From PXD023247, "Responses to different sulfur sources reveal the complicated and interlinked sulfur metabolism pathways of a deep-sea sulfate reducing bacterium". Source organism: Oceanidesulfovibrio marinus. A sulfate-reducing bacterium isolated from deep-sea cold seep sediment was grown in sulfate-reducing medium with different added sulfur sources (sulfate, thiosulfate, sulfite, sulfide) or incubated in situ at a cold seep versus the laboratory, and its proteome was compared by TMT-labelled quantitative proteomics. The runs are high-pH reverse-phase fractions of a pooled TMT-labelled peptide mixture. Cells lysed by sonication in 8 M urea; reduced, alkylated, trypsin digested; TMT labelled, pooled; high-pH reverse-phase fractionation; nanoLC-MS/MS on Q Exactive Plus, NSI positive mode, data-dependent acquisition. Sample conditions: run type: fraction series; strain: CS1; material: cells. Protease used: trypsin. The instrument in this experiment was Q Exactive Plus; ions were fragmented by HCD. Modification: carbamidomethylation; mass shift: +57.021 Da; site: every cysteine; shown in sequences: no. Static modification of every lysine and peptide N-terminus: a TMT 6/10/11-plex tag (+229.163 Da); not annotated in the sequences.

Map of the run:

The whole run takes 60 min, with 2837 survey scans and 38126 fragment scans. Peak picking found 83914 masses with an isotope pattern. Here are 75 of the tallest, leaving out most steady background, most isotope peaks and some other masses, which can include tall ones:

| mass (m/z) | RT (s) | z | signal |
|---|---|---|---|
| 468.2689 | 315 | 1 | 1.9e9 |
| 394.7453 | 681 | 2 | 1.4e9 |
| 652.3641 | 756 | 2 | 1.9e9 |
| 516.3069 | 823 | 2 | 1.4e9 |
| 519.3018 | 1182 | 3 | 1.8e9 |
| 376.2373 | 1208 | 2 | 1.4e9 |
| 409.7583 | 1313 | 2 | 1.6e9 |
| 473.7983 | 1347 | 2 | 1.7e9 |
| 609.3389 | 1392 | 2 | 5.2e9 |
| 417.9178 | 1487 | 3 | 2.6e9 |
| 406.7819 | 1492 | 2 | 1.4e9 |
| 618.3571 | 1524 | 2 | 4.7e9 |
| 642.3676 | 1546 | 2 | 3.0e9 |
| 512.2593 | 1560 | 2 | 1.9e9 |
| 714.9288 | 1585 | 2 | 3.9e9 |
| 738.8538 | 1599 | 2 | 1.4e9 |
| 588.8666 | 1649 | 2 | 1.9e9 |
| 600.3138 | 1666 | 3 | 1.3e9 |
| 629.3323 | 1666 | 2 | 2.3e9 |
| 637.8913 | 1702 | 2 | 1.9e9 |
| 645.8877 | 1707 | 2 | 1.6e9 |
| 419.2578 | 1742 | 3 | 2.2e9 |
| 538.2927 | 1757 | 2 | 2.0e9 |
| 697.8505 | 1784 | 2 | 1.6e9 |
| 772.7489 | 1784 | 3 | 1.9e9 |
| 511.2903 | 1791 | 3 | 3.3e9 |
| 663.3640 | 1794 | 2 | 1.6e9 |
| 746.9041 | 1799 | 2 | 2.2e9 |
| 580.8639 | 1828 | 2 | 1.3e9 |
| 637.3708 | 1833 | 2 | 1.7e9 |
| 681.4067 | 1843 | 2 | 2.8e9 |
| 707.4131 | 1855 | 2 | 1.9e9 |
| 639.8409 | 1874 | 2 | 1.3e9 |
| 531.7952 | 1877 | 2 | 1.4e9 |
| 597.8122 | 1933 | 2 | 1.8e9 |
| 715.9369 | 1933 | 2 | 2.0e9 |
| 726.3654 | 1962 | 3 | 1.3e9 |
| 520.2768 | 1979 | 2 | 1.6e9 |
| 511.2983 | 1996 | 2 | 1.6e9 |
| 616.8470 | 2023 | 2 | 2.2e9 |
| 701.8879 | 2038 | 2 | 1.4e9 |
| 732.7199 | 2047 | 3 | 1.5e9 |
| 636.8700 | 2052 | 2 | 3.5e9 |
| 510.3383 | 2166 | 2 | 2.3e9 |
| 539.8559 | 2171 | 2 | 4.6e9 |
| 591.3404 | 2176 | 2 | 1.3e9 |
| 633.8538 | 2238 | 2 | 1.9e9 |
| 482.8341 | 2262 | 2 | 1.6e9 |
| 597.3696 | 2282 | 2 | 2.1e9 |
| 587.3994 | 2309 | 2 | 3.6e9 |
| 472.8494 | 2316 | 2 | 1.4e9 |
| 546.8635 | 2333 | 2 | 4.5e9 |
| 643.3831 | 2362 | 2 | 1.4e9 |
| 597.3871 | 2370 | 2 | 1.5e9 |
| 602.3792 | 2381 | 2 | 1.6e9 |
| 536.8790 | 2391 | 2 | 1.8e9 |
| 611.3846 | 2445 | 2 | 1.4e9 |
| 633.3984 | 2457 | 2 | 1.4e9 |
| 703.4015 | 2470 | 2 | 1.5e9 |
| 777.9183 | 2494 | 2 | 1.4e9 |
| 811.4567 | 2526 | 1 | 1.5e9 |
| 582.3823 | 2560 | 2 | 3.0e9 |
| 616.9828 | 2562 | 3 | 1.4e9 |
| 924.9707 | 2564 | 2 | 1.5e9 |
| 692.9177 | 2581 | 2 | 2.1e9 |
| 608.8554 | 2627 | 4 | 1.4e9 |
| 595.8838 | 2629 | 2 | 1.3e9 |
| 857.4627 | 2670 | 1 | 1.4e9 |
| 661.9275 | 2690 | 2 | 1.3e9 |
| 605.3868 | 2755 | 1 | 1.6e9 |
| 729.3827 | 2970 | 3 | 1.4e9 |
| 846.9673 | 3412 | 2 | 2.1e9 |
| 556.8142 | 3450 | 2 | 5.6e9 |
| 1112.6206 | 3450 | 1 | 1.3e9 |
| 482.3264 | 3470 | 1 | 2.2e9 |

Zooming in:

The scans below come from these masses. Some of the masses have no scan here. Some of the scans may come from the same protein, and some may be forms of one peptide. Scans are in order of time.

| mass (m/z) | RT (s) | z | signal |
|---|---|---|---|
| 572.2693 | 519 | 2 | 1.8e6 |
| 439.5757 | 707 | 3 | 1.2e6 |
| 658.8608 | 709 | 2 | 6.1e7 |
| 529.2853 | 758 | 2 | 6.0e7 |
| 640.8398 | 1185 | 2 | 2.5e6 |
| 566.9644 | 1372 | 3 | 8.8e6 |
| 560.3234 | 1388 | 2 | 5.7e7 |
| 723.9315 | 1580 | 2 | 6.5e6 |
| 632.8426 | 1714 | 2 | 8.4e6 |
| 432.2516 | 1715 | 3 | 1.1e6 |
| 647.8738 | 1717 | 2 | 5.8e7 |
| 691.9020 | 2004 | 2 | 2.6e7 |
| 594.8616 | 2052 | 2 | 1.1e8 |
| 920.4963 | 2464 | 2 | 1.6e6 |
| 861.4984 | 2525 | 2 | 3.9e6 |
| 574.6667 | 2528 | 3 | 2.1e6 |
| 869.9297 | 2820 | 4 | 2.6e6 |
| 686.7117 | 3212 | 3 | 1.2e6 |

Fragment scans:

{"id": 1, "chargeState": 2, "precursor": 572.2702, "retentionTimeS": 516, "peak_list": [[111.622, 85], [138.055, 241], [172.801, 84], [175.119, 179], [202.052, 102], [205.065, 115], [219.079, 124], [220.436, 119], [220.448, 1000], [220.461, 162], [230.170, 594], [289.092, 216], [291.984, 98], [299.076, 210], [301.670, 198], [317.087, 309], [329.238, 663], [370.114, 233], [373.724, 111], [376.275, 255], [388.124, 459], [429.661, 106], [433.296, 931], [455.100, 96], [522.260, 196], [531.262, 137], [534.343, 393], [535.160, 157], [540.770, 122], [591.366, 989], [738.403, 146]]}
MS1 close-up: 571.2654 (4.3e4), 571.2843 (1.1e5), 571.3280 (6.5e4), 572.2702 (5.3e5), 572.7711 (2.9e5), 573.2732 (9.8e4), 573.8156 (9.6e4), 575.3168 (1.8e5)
Leading candidate: unknown

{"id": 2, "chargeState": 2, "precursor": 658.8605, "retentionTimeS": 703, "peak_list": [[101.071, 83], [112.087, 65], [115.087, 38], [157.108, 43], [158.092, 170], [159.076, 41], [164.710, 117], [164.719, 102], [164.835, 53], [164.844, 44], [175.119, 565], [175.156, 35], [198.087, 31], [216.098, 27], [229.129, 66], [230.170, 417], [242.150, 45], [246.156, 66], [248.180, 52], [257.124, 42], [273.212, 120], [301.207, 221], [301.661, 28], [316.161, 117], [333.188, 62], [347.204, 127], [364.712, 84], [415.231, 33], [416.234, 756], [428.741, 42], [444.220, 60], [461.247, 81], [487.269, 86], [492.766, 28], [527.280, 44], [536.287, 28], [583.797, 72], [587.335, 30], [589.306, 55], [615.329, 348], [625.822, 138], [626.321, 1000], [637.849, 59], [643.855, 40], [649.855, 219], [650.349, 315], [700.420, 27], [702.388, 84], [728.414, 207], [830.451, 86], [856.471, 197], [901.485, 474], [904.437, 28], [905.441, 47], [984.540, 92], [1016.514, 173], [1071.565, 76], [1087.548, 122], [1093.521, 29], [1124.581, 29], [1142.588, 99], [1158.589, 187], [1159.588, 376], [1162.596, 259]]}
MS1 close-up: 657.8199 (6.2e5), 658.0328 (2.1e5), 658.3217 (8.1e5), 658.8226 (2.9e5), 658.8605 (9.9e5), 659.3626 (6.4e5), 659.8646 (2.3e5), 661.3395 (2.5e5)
Leading candidate: ADAQLQQSAR, 0.99
Protein: V/A-type H+-transporting ATPase subunit E (E8L03_09905, A0ABX6NF81)
Identified fragments: 416.234: b2, 175.119: y1, 901.485: y8, 230.170: whole tag, 615.329: b4, 650.349: prec-NH3 2+, 301.207: b1, 649.855: prec-H2O 2+, 728.414: b5, 856.471: b6, 1016.514: y9, 158.092: y1-NH3, 273.212: a1, 316.161: y3-NH3, 1142.588: b9, 984.540: b7, 830.451: y7, 487.269: b3, 702.388: y6, 101.071: immonium Q, 461.247: y4, 1071.565: b8, 246.156: y2, 229.129: y2-NH3, 112.087: immonium R-NH3, 333.188: y3, 444.220: y4-NH3, 589.306: y5, 242.150: int. QL, 157.108: y1-H2O, 257.124: int. QQ, 159.076: int. SA, 198.087: int. QS-H2O, 587.335: a4, 1124.581: b9-H2O, 700.420: a5, 216.098: int. QS

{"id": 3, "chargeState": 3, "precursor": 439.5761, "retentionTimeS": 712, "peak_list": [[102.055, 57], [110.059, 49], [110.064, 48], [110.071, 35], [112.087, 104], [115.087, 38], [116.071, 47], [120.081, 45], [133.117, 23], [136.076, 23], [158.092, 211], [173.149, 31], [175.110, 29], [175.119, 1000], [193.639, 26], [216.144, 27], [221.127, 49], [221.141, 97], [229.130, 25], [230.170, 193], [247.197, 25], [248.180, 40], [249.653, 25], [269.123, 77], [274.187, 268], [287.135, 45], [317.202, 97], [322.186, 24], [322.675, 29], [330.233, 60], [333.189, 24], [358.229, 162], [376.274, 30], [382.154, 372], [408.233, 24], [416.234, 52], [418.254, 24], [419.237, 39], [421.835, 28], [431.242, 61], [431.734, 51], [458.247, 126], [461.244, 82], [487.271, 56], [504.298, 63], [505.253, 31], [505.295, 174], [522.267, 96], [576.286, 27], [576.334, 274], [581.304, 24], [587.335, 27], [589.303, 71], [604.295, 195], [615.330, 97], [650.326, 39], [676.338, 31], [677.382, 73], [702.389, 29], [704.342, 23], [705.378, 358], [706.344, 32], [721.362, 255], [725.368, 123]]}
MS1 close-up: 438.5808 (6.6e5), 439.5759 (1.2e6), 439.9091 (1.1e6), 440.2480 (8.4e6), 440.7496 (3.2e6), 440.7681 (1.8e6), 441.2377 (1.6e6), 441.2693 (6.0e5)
Same neutral mass as scan 2, in a different charge state and at about the same time. The peaks in common include scan 2's b2, b3, b4, y1, y3, y4, y5 and y6.
Leading candidate: ADAQLQQSAR, 0.99
Protein: V/A-type H+-transporting ATPase subunit E (E8L03_09905, A0ABX6NF81)
Identified fragments: 175.119: y1, 158.092: y1-NH3, 230.170: whole tag, 112.087: immonium R-NH3, 615.330: b4, 461.244: y4, 269.123: int. QSA-H2O, 589.303: y5, 487.271: b3, 416.234: b2, 287.135: int. QSA, 702.389: y6, 587.335: a4, 229.130: y2-NH3, 333.189: y3

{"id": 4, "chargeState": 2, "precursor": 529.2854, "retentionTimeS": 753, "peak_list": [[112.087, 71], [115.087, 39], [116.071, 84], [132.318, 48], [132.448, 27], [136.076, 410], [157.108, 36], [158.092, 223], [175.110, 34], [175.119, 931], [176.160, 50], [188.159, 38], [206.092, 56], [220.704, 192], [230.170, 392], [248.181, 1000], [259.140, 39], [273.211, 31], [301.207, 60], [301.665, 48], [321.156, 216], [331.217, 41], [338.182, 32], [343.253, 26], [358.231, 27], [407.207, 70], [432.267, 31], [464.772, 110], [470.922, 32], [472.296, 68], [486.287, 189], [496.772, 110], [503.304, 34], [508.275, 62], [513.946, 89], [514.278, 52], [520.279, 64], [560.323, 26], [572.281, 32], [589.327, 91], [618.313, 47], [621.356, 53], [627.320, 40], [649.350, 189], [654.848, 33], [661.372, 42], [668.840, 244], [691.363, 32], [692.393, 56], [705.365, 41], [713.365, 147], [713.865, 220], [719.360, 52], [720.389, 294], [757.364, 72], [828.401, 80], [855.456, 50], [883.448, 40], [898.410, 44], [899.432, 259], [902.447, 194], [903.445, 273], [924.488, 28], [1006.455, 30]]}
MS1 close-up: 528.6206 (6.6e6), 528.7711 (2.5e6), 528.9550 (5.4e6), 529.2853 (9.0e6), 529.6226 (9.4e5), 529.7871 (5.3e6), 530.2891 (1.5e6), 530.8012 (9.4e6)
Leading candidate: AGQYAYR, 0.99
Protein: Large ribosomal subunit protein bL20 (rplT, A0A6P1ZNS1)
Identified fragments: 175.119: y1, 136.076: immonium Y, 230.170: whole tag, 720.389: b5, 158.092: y1-NH3, 321.156: y2-NH3, 486.287: b3, 649.350: b4, 757.364: y6, 112.087: immonium R-NH3, 520.279: prec-H2O 2+, 301.207: b1, 692.393: a5, 621.356: a4, 855.456: a6, 883.448: b6, 157.108: y1-H2O, 338.182: y2, 572.281: y4, 273.211: a1, 358.231: b2

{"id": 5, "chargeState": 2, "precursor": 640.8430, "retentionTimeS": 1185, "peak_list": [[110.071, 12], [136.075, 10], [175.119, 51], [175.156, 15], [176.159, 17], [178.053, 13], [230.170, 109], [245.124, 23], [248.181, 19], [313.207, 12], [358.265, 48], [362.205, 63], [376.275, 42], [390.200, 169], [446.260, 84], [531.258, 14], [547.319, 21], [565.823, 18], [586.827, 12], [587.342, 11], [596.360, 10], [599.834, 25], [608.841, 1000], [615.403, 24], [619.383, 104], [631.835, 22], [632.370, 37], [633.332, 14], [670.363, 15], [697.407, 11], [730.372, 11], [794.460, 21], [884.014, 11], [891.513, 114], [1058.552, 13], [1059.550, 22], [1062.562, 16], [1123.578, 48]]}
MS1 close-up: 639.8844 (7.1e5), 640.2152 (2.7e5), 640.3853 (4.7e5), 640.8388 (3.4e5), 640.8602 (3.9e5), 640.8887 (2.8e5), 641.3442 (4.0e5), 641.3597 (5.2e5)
Leading candidate: M(ox)VEELTASR, 0.40; alternatively something unlisted, 0.60
Protein: Bifunctional enzyme IspD/IspF (ispD, A0ABX6NCE0), if the peptide is right
Identified fragments: 608.841: prec-CH4SO 2+, 230.170: whole tag, 175.119: y1, 245.124: y2-NH3, 631.835: prec-H2O 2+, 547.319: y5, 670.363: b4-CH4SO

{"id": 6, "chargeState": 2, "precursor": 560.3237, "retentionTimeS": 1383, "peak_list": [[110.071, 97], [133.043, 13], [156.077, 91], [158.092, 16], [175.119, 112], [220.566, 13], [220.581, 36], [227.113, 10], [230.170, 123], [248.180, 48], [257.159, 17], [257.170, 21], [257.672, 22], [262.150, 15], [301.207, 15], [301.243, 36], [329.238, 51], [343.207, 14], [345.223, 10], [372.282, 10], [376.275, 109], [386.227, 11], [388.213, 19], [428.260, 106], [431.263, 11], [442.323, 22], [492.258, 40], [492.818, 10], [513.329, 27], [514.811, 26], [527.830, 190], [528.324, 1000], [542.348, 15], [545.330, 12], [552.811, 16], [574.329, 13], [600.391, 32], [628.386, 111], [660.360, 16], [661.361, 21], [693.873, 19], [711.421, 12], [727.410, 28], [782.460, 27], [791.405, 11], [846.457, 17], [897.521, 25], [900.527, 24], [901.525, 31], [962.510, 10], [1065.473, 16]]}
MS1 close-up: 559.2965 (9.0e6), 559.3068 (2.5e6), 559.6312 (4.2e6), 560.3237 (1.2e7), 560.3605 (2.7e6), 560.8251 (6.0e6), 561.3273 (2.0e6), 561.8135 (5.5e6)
Leading candidate: VLADM(ox)AVR, 0.99
Protein: Large ribosomal subunit protein bL20 (rplT, A0A6P1ZNS1)
Identified fragments: 528.324: prec-CH4SO 2+, 230.170: whole tag, 175.119: y1, 628.386: b4, 428.260: y4-CH4SO, 329.238: b1, 492.258: y4, 301.243: a1, 600.391: a4, 727.410: y7-CH4SO, 782.460: b6-CH4SO, 442.323: b2, 846.457: b6, 257.159: y2-NH3, 158.092: y1-NH3, 711.421: b5-CH4SO, 791.405: y7, 345.223: y3

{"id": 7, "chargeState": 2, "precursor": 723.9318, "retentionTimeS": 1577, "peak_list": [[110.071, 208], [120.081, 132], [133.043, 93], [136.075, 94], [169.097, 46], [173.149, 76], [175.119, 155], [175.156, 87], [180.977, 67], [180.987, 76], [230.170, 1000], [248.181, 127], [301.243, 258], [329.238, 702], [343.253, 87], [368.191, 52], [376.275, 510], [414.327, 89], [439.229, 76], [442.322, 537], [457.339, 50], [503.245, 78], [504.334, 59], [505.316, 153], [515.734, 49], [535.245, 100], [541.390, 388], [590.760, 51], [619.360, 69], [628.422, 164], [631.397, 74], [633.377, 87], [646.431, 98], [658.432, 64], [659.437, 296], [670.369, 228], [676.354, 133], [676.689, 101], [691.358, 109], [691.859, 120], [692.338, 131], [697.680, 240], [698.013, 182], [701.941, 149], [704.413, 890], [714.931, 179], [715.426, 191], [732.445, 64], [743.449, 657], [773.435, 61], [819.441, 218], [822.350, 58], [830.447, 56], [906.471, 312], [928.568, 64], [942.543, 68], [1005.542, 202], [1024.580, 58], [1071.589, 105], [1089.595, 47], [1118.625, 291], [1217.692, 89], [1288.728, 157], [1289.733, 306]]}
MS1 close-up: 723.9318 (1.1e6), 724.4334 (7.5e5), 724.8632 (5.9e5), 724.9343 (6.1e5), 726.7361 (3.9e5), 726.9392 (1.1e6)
Leading candidate: VIVSN(deam)AQEK, 0.99
Protein: V/A-type H+-transporting ATPase subunit E (E8L03_09905, A0ABX6NF81)
Identified fragments: 230.170: whole tag, 704.413: y4, 329.238: b1, 743.449: b5, 442.322: b2, 376.275: y1, 541.390: b3, 906.471: y6, 1118.625: y8, 301.243: a1, 819.441: y5, 1005.542: y7, 715.426: prec-H2O 2+ iso1, 714.931: prec-H2O 2+, 628.422: b4, 505.316: y2, 1071.589: b8, 414.327: a2, 633.377: y3, 942.543: b7

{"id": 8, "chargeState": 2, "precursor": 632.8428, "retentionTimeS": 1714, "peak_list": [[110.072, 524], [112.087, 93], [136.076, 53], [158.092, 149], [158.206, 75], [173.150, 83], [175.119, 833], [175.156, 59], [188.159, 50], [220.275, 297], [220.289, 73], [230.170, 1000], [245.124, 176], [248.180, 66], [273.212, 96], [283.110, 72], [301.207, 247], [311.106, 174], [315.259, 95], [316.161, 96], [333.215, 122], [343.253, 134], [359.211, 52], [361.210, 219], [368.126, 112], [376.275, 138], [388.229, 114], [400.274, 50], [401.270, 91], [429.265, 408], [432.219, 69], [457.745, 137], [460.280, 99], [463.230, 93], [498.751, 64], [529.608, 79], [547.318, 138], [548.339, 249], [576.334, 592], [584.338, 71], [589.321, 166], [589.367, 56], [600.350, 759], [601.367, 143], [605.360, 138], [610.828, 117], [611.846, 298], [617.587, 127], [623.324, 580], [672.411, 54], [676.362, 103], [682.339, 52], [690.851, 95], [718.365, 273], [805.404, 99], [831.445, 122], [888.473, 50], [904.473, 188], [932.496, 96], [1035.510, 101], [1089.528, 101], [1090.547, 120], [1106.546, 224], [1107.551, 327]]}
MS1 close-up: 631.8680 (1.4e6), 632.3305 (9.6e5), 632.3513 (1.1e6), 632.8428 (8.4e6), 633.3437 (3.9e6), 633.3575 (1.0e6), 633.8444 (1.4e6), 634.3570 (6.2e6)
Leading candidate: MVEELTASR, 0.99
Protein: Bifunctional enzyme IspD/IspF (ispD, A0ABX6NCE0)
Identified fragments: 230.170: whole tag, 175.119: y1, 718.365: b4, 361.210: b1, 904.473: y8, 245.124: y2-NH3, 589.321: b3, 158.092: y1-NH3, 547.318: y5, 333.215: a1, 831.445: b5, 676.362: y6, 460.280: b2, 805.404: y7, 932.496: b6, 316.161: y3-NH3, 112.087: immonium R-NH3

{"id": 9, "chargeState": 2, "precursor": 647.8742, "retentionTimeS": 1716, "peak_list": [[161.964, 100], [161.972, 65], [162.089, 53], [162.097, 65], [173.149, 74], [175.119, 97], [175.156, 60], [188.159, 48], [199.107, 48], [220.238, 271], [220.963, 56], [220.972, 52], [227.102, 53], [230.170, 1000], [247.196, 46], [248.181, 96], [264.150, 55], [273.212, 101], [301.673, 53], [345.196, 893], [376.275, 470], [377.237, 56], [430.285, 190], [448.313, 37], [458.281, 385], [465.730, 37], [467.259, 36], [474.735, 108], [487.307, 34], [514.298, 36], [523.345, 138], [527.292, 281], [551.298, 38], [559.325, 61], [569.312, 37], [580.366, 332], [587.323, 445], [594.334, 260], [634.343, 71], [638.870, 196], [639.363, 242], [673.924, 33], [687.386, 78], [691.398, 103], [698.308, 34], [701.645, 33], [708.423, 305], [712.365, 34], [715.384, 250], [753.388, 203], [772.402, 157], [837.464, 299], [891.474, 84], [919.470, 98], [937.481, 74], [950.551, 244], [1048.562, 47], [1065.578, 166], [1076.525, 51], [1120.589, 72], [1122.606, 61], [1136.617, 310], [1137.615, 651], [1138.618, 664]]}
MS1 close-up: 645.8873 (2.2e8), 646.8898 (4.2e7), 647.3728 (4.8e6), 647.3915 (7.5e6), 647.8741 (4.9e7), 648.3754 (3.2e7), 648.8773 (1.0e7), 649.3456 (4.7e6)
Leading candidate: DIEQGFK, 0.99
Protein: V/A-type H+-transporting ATPase subunit E (E8L03_09905, A0ABX6NF81)
Identified fragments: 230.170: whole tag, 345.196: b1, 376.275: y1, 587.323: b3, 458.281: b2, 580.366: y3, 708.423: y4, 837.464: y5, 715.384: b4, 950.551: y6, 639.363: prec-NH3 2+, 638.870: prec-H2O 2+, 430.285: a2, 772.402: b5, 523.345: y2, 691.398: y4-NH3, 919.470: b6, 891.474: a6, 687.386: a4, 559.325: a3, 569.312: b3-H2O
Apparently also in the isolation window: SLGM(ox)EQGAGLPEPPSAR (3+), giving 175.119: y1, 487.307: b3, 527.292: y5, 634.343: b4, 753.388: y7, 1076.525: b9

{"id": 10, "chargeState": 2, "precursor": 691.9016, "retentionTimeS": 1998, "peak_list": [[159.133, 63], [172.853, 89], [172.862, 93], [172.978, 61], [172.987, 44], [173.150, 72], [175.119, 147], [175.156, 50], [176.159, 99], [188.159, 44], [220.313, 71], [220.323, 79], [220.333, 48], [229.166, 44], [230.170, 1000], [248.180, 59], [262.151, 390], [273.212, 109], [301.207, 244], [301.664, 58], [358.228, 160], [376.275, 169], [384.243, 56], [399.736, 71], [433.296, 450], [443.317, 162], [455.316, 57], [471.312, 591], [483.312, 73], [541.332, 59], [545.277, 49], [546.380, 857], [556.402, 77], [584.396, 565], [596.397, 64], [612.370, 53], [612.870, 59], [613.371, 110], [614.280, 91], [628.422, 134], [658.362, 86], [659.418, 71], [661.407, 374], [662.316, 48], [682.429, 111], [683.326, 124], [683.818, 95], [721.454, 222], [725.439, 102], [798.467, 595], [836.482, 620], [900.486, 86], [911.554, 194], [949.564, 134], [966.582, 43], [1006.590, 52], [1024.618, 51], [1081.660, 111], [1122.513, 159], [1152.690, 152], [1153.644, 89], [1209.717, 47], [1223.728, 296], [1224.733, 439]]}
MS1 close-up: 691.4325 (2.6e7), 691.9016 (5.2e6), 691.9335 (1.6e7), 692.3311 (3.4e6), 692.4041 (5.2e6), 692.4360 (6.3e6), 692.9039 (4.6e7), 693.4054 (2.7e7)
Leading candidate: PGVLELGAGQGR, 0.90
Protein: Class I SAM-dependent methyltransferase (E8L03_02225, A0ABX6NB47)
Identified fragments: 230.170: whole tag, 175.119: y1, 725.439: b5, 658.362: y7, 900.486: y9, 483.312: b3, 596.397: b4, 455.316: a3, 384.243: b2, 545.277: y6, 966.582: b8

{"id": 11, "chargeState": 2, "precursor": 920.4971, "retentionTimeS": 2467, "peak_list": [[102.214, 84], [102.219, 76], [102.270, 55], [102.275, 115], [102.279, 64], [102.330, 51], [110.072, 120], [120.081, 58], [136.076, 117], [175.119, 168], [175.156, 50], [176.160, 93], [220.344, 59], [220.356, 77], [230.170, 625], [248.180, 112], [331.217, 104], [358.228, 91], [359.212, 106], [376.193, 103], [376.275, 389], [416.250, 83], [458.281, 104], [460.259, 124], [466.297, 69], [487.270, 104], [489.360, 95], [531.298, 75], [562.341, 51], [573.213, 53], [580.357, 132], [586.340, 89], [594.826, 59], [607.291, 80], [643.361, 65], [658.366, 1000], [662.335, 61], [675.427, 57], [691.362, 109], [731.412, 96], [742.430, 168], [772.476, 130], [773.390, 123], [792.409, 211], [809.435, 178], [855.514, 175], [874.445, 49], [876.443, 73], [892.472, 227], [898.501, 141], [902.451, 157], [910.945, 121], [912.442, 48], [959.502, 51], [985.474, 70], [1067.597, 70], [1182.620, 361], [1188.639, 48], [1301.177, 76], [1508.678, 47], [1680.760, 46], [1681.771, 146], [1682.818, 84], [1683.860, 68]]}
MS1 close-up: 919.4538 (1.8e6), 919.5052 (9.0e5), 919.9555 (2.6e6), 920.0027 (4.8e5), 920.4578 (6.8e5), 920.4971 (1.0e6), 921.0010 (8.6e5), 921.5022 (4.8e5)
Leading candidate: EVQGVLPDDPAPFAR, 0.99
Protein: siroheme decarboxylase (DQK91_13935, A0A6P1ZFW8)
Identified fragments: 658.366: y6, 230.170: whole tag, 1182.620: b9, 855.514: b6, 742.430: b5, 175.119: y1, 773.390: y7, 359.212: b1, 331.217: a1, 458.281: b2, 376.193: y3-NH3, 586.340: b3, 985.474: y9, 1067.597: b8, 643.361: b4, 120.081: immonium F

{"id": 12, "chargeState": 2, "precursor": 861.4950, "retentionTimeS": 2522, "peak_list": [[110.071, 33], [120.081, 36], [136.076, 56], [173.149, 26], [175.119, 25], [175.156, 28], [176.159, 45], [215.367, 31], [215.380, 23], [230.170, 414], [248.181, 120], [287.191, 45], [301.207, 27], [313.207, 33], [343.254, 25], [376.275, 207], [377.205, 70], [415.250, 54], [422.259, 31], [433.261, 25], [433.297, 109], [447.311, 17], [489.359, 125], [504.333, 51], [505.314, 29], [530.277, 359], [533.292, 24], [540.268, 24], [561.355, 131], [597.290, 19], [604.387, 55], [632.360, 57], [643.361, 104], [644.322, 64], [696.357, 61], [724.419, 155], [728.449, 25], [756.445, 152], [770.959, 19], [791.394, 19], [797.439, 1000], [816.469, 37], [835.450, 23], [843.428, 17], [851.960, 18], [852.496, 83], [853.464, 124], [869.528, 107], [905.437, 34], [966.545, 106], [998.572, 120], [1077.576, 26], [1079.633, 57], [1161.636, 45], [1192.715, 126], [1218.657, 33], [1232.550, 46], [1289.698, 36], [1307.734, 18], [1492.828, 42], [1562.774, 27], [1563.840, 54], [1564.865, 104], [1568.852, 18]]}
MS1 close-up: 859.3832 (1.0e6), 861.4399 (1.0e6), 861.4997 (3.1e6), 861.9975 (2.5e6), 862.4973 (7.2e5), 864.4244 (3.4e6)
Leading candidate: GQDLLLEYGAGK, 0.99
Protein: Putative heavy-metal chelation domain-containing protein (E8L03_06370, A0ABX6NE22)
Identified fragments: 230.170: whole tag, 530.277: b3, 376.275: y1, 724.419: y5, 756.445: b5, 561.355: y4, 1192.715: y9, 853.464: y6, 998.572: b7, 433.297: y2, 869.528: b6, 966.545: y7, 643.361: b4, 852.496: prec-H2O 2+, 1079.633: y8, 136.076: immonium Y, 415.250: b2, 504.333: y3, 1161.636: b8, 287.191: b1, 1289.698: b10, 1218.657: b9, 728.449: a5, 835.450: y6-H2O, 1307.734: y10

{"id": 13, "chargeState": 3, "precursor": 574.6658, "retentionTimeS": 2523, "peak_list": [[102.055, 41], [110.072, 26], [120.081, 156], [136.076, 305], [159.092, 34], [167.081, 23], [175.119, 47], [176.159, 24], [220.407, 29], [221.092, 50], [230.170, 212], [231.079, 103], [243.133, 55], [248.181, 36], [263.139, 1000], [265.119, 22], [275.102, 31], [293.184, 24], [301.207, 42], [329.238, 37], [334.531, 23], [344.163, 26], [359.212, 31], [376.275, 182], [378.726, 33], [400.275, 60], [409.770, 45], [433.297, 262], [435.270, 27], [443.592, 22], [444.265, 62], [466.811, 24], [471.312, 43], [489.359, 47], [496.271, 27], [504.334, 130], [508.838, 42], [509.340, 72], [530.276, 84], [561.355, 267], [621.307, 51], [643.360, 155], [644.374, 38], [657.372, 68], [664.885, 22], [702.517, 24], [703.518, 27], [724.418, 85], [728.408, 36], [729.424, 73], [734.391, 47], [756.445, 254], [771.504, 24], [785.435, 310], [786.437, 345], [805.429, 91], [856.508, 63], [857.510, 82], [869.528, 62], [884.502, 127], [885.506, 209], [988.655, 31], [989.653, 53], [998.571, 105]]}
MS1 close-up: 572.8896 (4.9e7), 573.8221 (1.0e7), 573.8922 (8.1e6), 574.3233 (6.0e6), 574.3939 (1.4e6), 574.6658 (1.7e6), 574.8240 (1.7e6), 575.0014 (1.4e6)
Same neutral mass as scan 12, at another charge and at about the same time. The peaks in common include that scan's b5, b6, b7, y1, y2, y3, y4 and y5.
Leading candidate: GQDLLLEYGAGK, 0.99
Protein: Putative heavy-metal chelation domain-containing protein (E8L03_06370, A0ABX6NE22)
Identified fragments: 136.076: immonium Y, 561.355: y4, 433.297: y2, 756.445: b5, 230.170: whole tag, 376.275: y1, 643.360: b4, 504.334: y3, 998.571: b7, 724.418: y5, 530.276: b3, 869.528: b6, 102.055: immonium E

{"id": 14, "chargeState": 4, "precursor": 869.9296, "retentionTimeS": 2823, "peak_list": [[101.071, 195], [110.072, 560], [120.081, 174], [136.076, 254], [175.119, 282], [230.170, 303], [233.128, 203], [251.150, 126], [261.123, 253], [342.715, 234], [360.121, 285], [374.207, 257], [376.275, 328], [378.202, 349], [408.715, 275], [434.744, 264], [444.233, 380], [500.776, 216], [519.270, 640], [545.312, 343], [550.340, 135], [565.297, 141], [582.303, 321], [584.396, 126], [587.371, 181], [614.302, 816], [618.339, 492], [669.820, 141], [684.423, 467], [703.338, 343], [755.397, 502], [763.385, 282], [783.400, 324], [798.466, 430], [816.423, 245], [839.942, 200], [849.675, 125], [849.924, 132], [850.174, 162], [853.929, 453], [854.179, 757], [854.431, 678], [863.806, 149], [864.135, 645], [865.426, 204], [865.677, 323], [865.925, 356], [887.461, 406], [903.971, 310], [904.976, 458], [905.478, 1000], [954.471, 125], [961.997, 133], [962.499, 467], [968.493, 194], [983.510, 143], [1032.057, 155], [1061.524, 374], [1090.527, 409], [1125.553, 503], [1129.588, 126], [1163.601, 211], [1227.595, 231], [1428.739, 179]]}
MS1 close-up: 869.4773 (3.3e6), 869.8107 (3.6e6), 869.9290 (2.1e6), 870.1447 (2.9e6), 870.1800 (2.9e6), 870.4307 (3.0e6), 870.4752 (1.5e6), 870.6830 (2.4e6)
Leading candidate: ACAGGGLALEALDHLQEGEQPM(ox)DLHVACLR, 0.99
Protein: Class I SAM-dependent methyltransferase (E8L03_02225, A0ABX6NB47)
Identified fragments: 614.302: y10 2+, 854.179: prec-CH4SO 4+ iso1, 854.431: prec-CH4SO 4+ iso2, 519.270: y4, 110.072: immonium H, 1125.553: b20 2+, 755.397: y6, 618.339: y5, 853.929: prec-CH4SO 4+, 887.461: b8, 1061.524: b19 2+, 865.925: prec-NH3 4+ iso1, 378.202: y6 2+, 703.338: b6, 783.400: b14 2+, 865.677: prec-NH3 4+, 582.303: y10-CH4SO 2+, 903.971: b16 2+, 230.170: whole tag, 360.121: int. PM(ox)D, 175.119: y1, 434.744: y7 2+, 816.423: b7, 1227.595: y10, 1163.601: y10-CH4SO, 865.426: prec-H2O 4+, 839.942: b15 2+, 101.071: immonium Q, 968.493: b17 2+, 1428.739: b13, 983.510: y8, 669.820: y11-NH3 2+, 1129.588: b10

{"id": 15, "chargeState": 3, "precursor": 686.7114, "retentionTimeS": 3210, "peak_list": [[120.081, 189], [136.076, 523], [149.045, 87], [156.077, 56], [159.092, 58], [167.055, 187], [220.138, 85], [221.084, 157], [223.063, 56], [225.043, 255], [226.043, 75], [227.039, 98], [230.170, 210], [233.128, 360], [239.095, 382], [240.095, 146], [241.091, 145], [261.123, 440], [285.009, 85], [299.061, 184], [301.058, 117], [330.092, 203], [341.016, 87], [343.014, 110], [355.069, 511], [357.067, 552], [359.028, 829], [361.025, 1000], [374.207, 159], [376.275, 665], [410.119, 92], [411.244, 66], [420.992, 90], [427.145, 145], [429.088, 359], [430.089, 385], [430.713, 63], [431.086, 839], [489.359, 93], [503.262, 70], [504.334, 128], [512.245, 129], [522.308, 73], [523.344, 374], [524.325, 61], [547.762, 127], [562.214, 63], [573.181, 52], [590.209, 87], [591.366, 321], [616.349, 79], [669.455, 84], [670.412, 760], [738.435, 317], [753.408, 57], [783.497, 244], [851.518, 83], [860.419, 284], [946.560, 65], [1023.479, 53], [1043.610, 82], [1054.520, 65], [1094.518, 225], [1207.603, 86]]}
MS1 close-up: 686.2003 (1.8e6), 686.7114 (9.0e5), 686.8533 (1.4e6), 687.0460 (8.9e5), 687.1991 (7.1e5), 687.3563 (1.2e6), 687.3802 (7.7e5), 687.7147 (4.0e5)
Leading candidate: DTGIEDYALLFSQK, 0.99
Protein: siroheme decarboxylase (DQK91_13935, A0A6P1ZFW8)
Identified fragments: 376.275: y1, 136.076: immonium Y, 591.366: y3, 738.435: y4, 860.419: b6, 1094.518: b8, 230.170: whole tag, 120.081: immonium F, 504.334: y2, 1207.603: b9, 851.518: y5, 616.349: b4, 503.262: b3, 1023.479: b7

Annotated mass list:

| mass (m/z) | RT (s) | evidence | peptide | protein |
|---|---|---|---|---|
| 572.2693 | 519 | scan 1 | no label | - |
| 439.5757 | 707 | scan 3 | ADAQLQQSAR | V/A-type H+-transporting ATPase subunit E (A0ABX6NF81) |
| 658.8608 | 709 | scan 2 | ADAQLQQSAR | V/A-type H+-transporting ATPase subunit E (A0ABX6NF81) |
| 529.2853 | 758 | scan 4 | AGQYAYR | rplT |
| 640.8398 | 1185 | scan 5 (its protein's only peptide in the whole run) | M(ox)VEELTASR (only a guess) | ispD, if the peptide is right (rests on one peptide) |
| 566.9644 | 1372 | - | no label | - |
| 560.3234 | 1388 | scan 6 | VLADM(ox)AVR | rplT |
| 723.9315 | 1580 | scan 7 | VIVSN(deam)AQEK | V/A-type H+-transporting ATPase subunit E (A0ABX6NF81) |
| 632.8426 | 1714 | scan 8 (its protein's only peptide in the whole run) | MVEELTASR | ispD (rests on one peptide) |
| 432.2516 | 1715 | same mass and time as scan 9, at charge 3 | DIEQGFK | V/A-type H+-transporting ATPase subunit E (A0ABX6NF81) |
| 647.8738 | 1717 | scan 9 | DIEQGFK | V/A-type H+-transporting ATPase subunit E (A0ABX6NF81) |
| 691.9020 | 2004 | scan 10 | PGVLELGAGQGR | Class I SAM-dependent methyltransferase (A0ABX6NB47) |
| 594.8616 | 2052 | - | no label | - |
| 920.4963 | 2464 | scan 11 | EVQGVLPDDPAPFAR | siroheme decarboxylase (A0A6P1ZFW8) |
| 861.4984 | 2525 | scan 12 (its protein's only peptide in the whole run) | GQDLLLEYGAGK | Putative heavy-metal chelation domain-containing protein (A0ABX6NE22) (rests on one peptide) |
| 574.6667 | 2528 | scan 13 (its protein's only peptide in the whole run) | GQDLLLEYGAGK | Putative heavy-metal chelation domain-containing protein (A0ABX6NE22) (rests on one peptide) |
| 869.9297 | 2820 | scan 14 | ACAGGGLALEALDHLQEGEQPM(ox)DLHVACLR | Class I SAM-dependent methyltransferase (A0ABX6NB47) |
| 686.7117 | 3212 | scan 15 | DTGIEDYALLFSQK | siroheme decarboxylase (A0A6P1ZFW8) |

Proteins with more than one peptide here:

- Scans 2, 3, 7 and 9: 3 peptides of V/A-type H+-transporting ATPase subunit E (E8L03_09905, A0ABX6NF81). These scans cover residues 26-34, 64-73 and 159-165 of its 214 residues.
- Scans 4 and 6: 2 peptides of Large ribosomal subunit protein bL20 (rplT, A0A6P1ZNS1). These scans cover residues 41-47 and 93-100 of its 117 residues.
- Scans 10 and 14: 2 peptides of Class I SAM-dependent methyltransferase (E8L03_02225, A0ABX6NB47). These scans cover residues 51-62 and 193-222 of its 257 residues.
- Scans 11 and 15: 2 peptides of siroheme decarboxylase (DQK91_13935, A0A6P1ZFW8). These scans cover residues 18-32 and 144-157 of its 167 residues.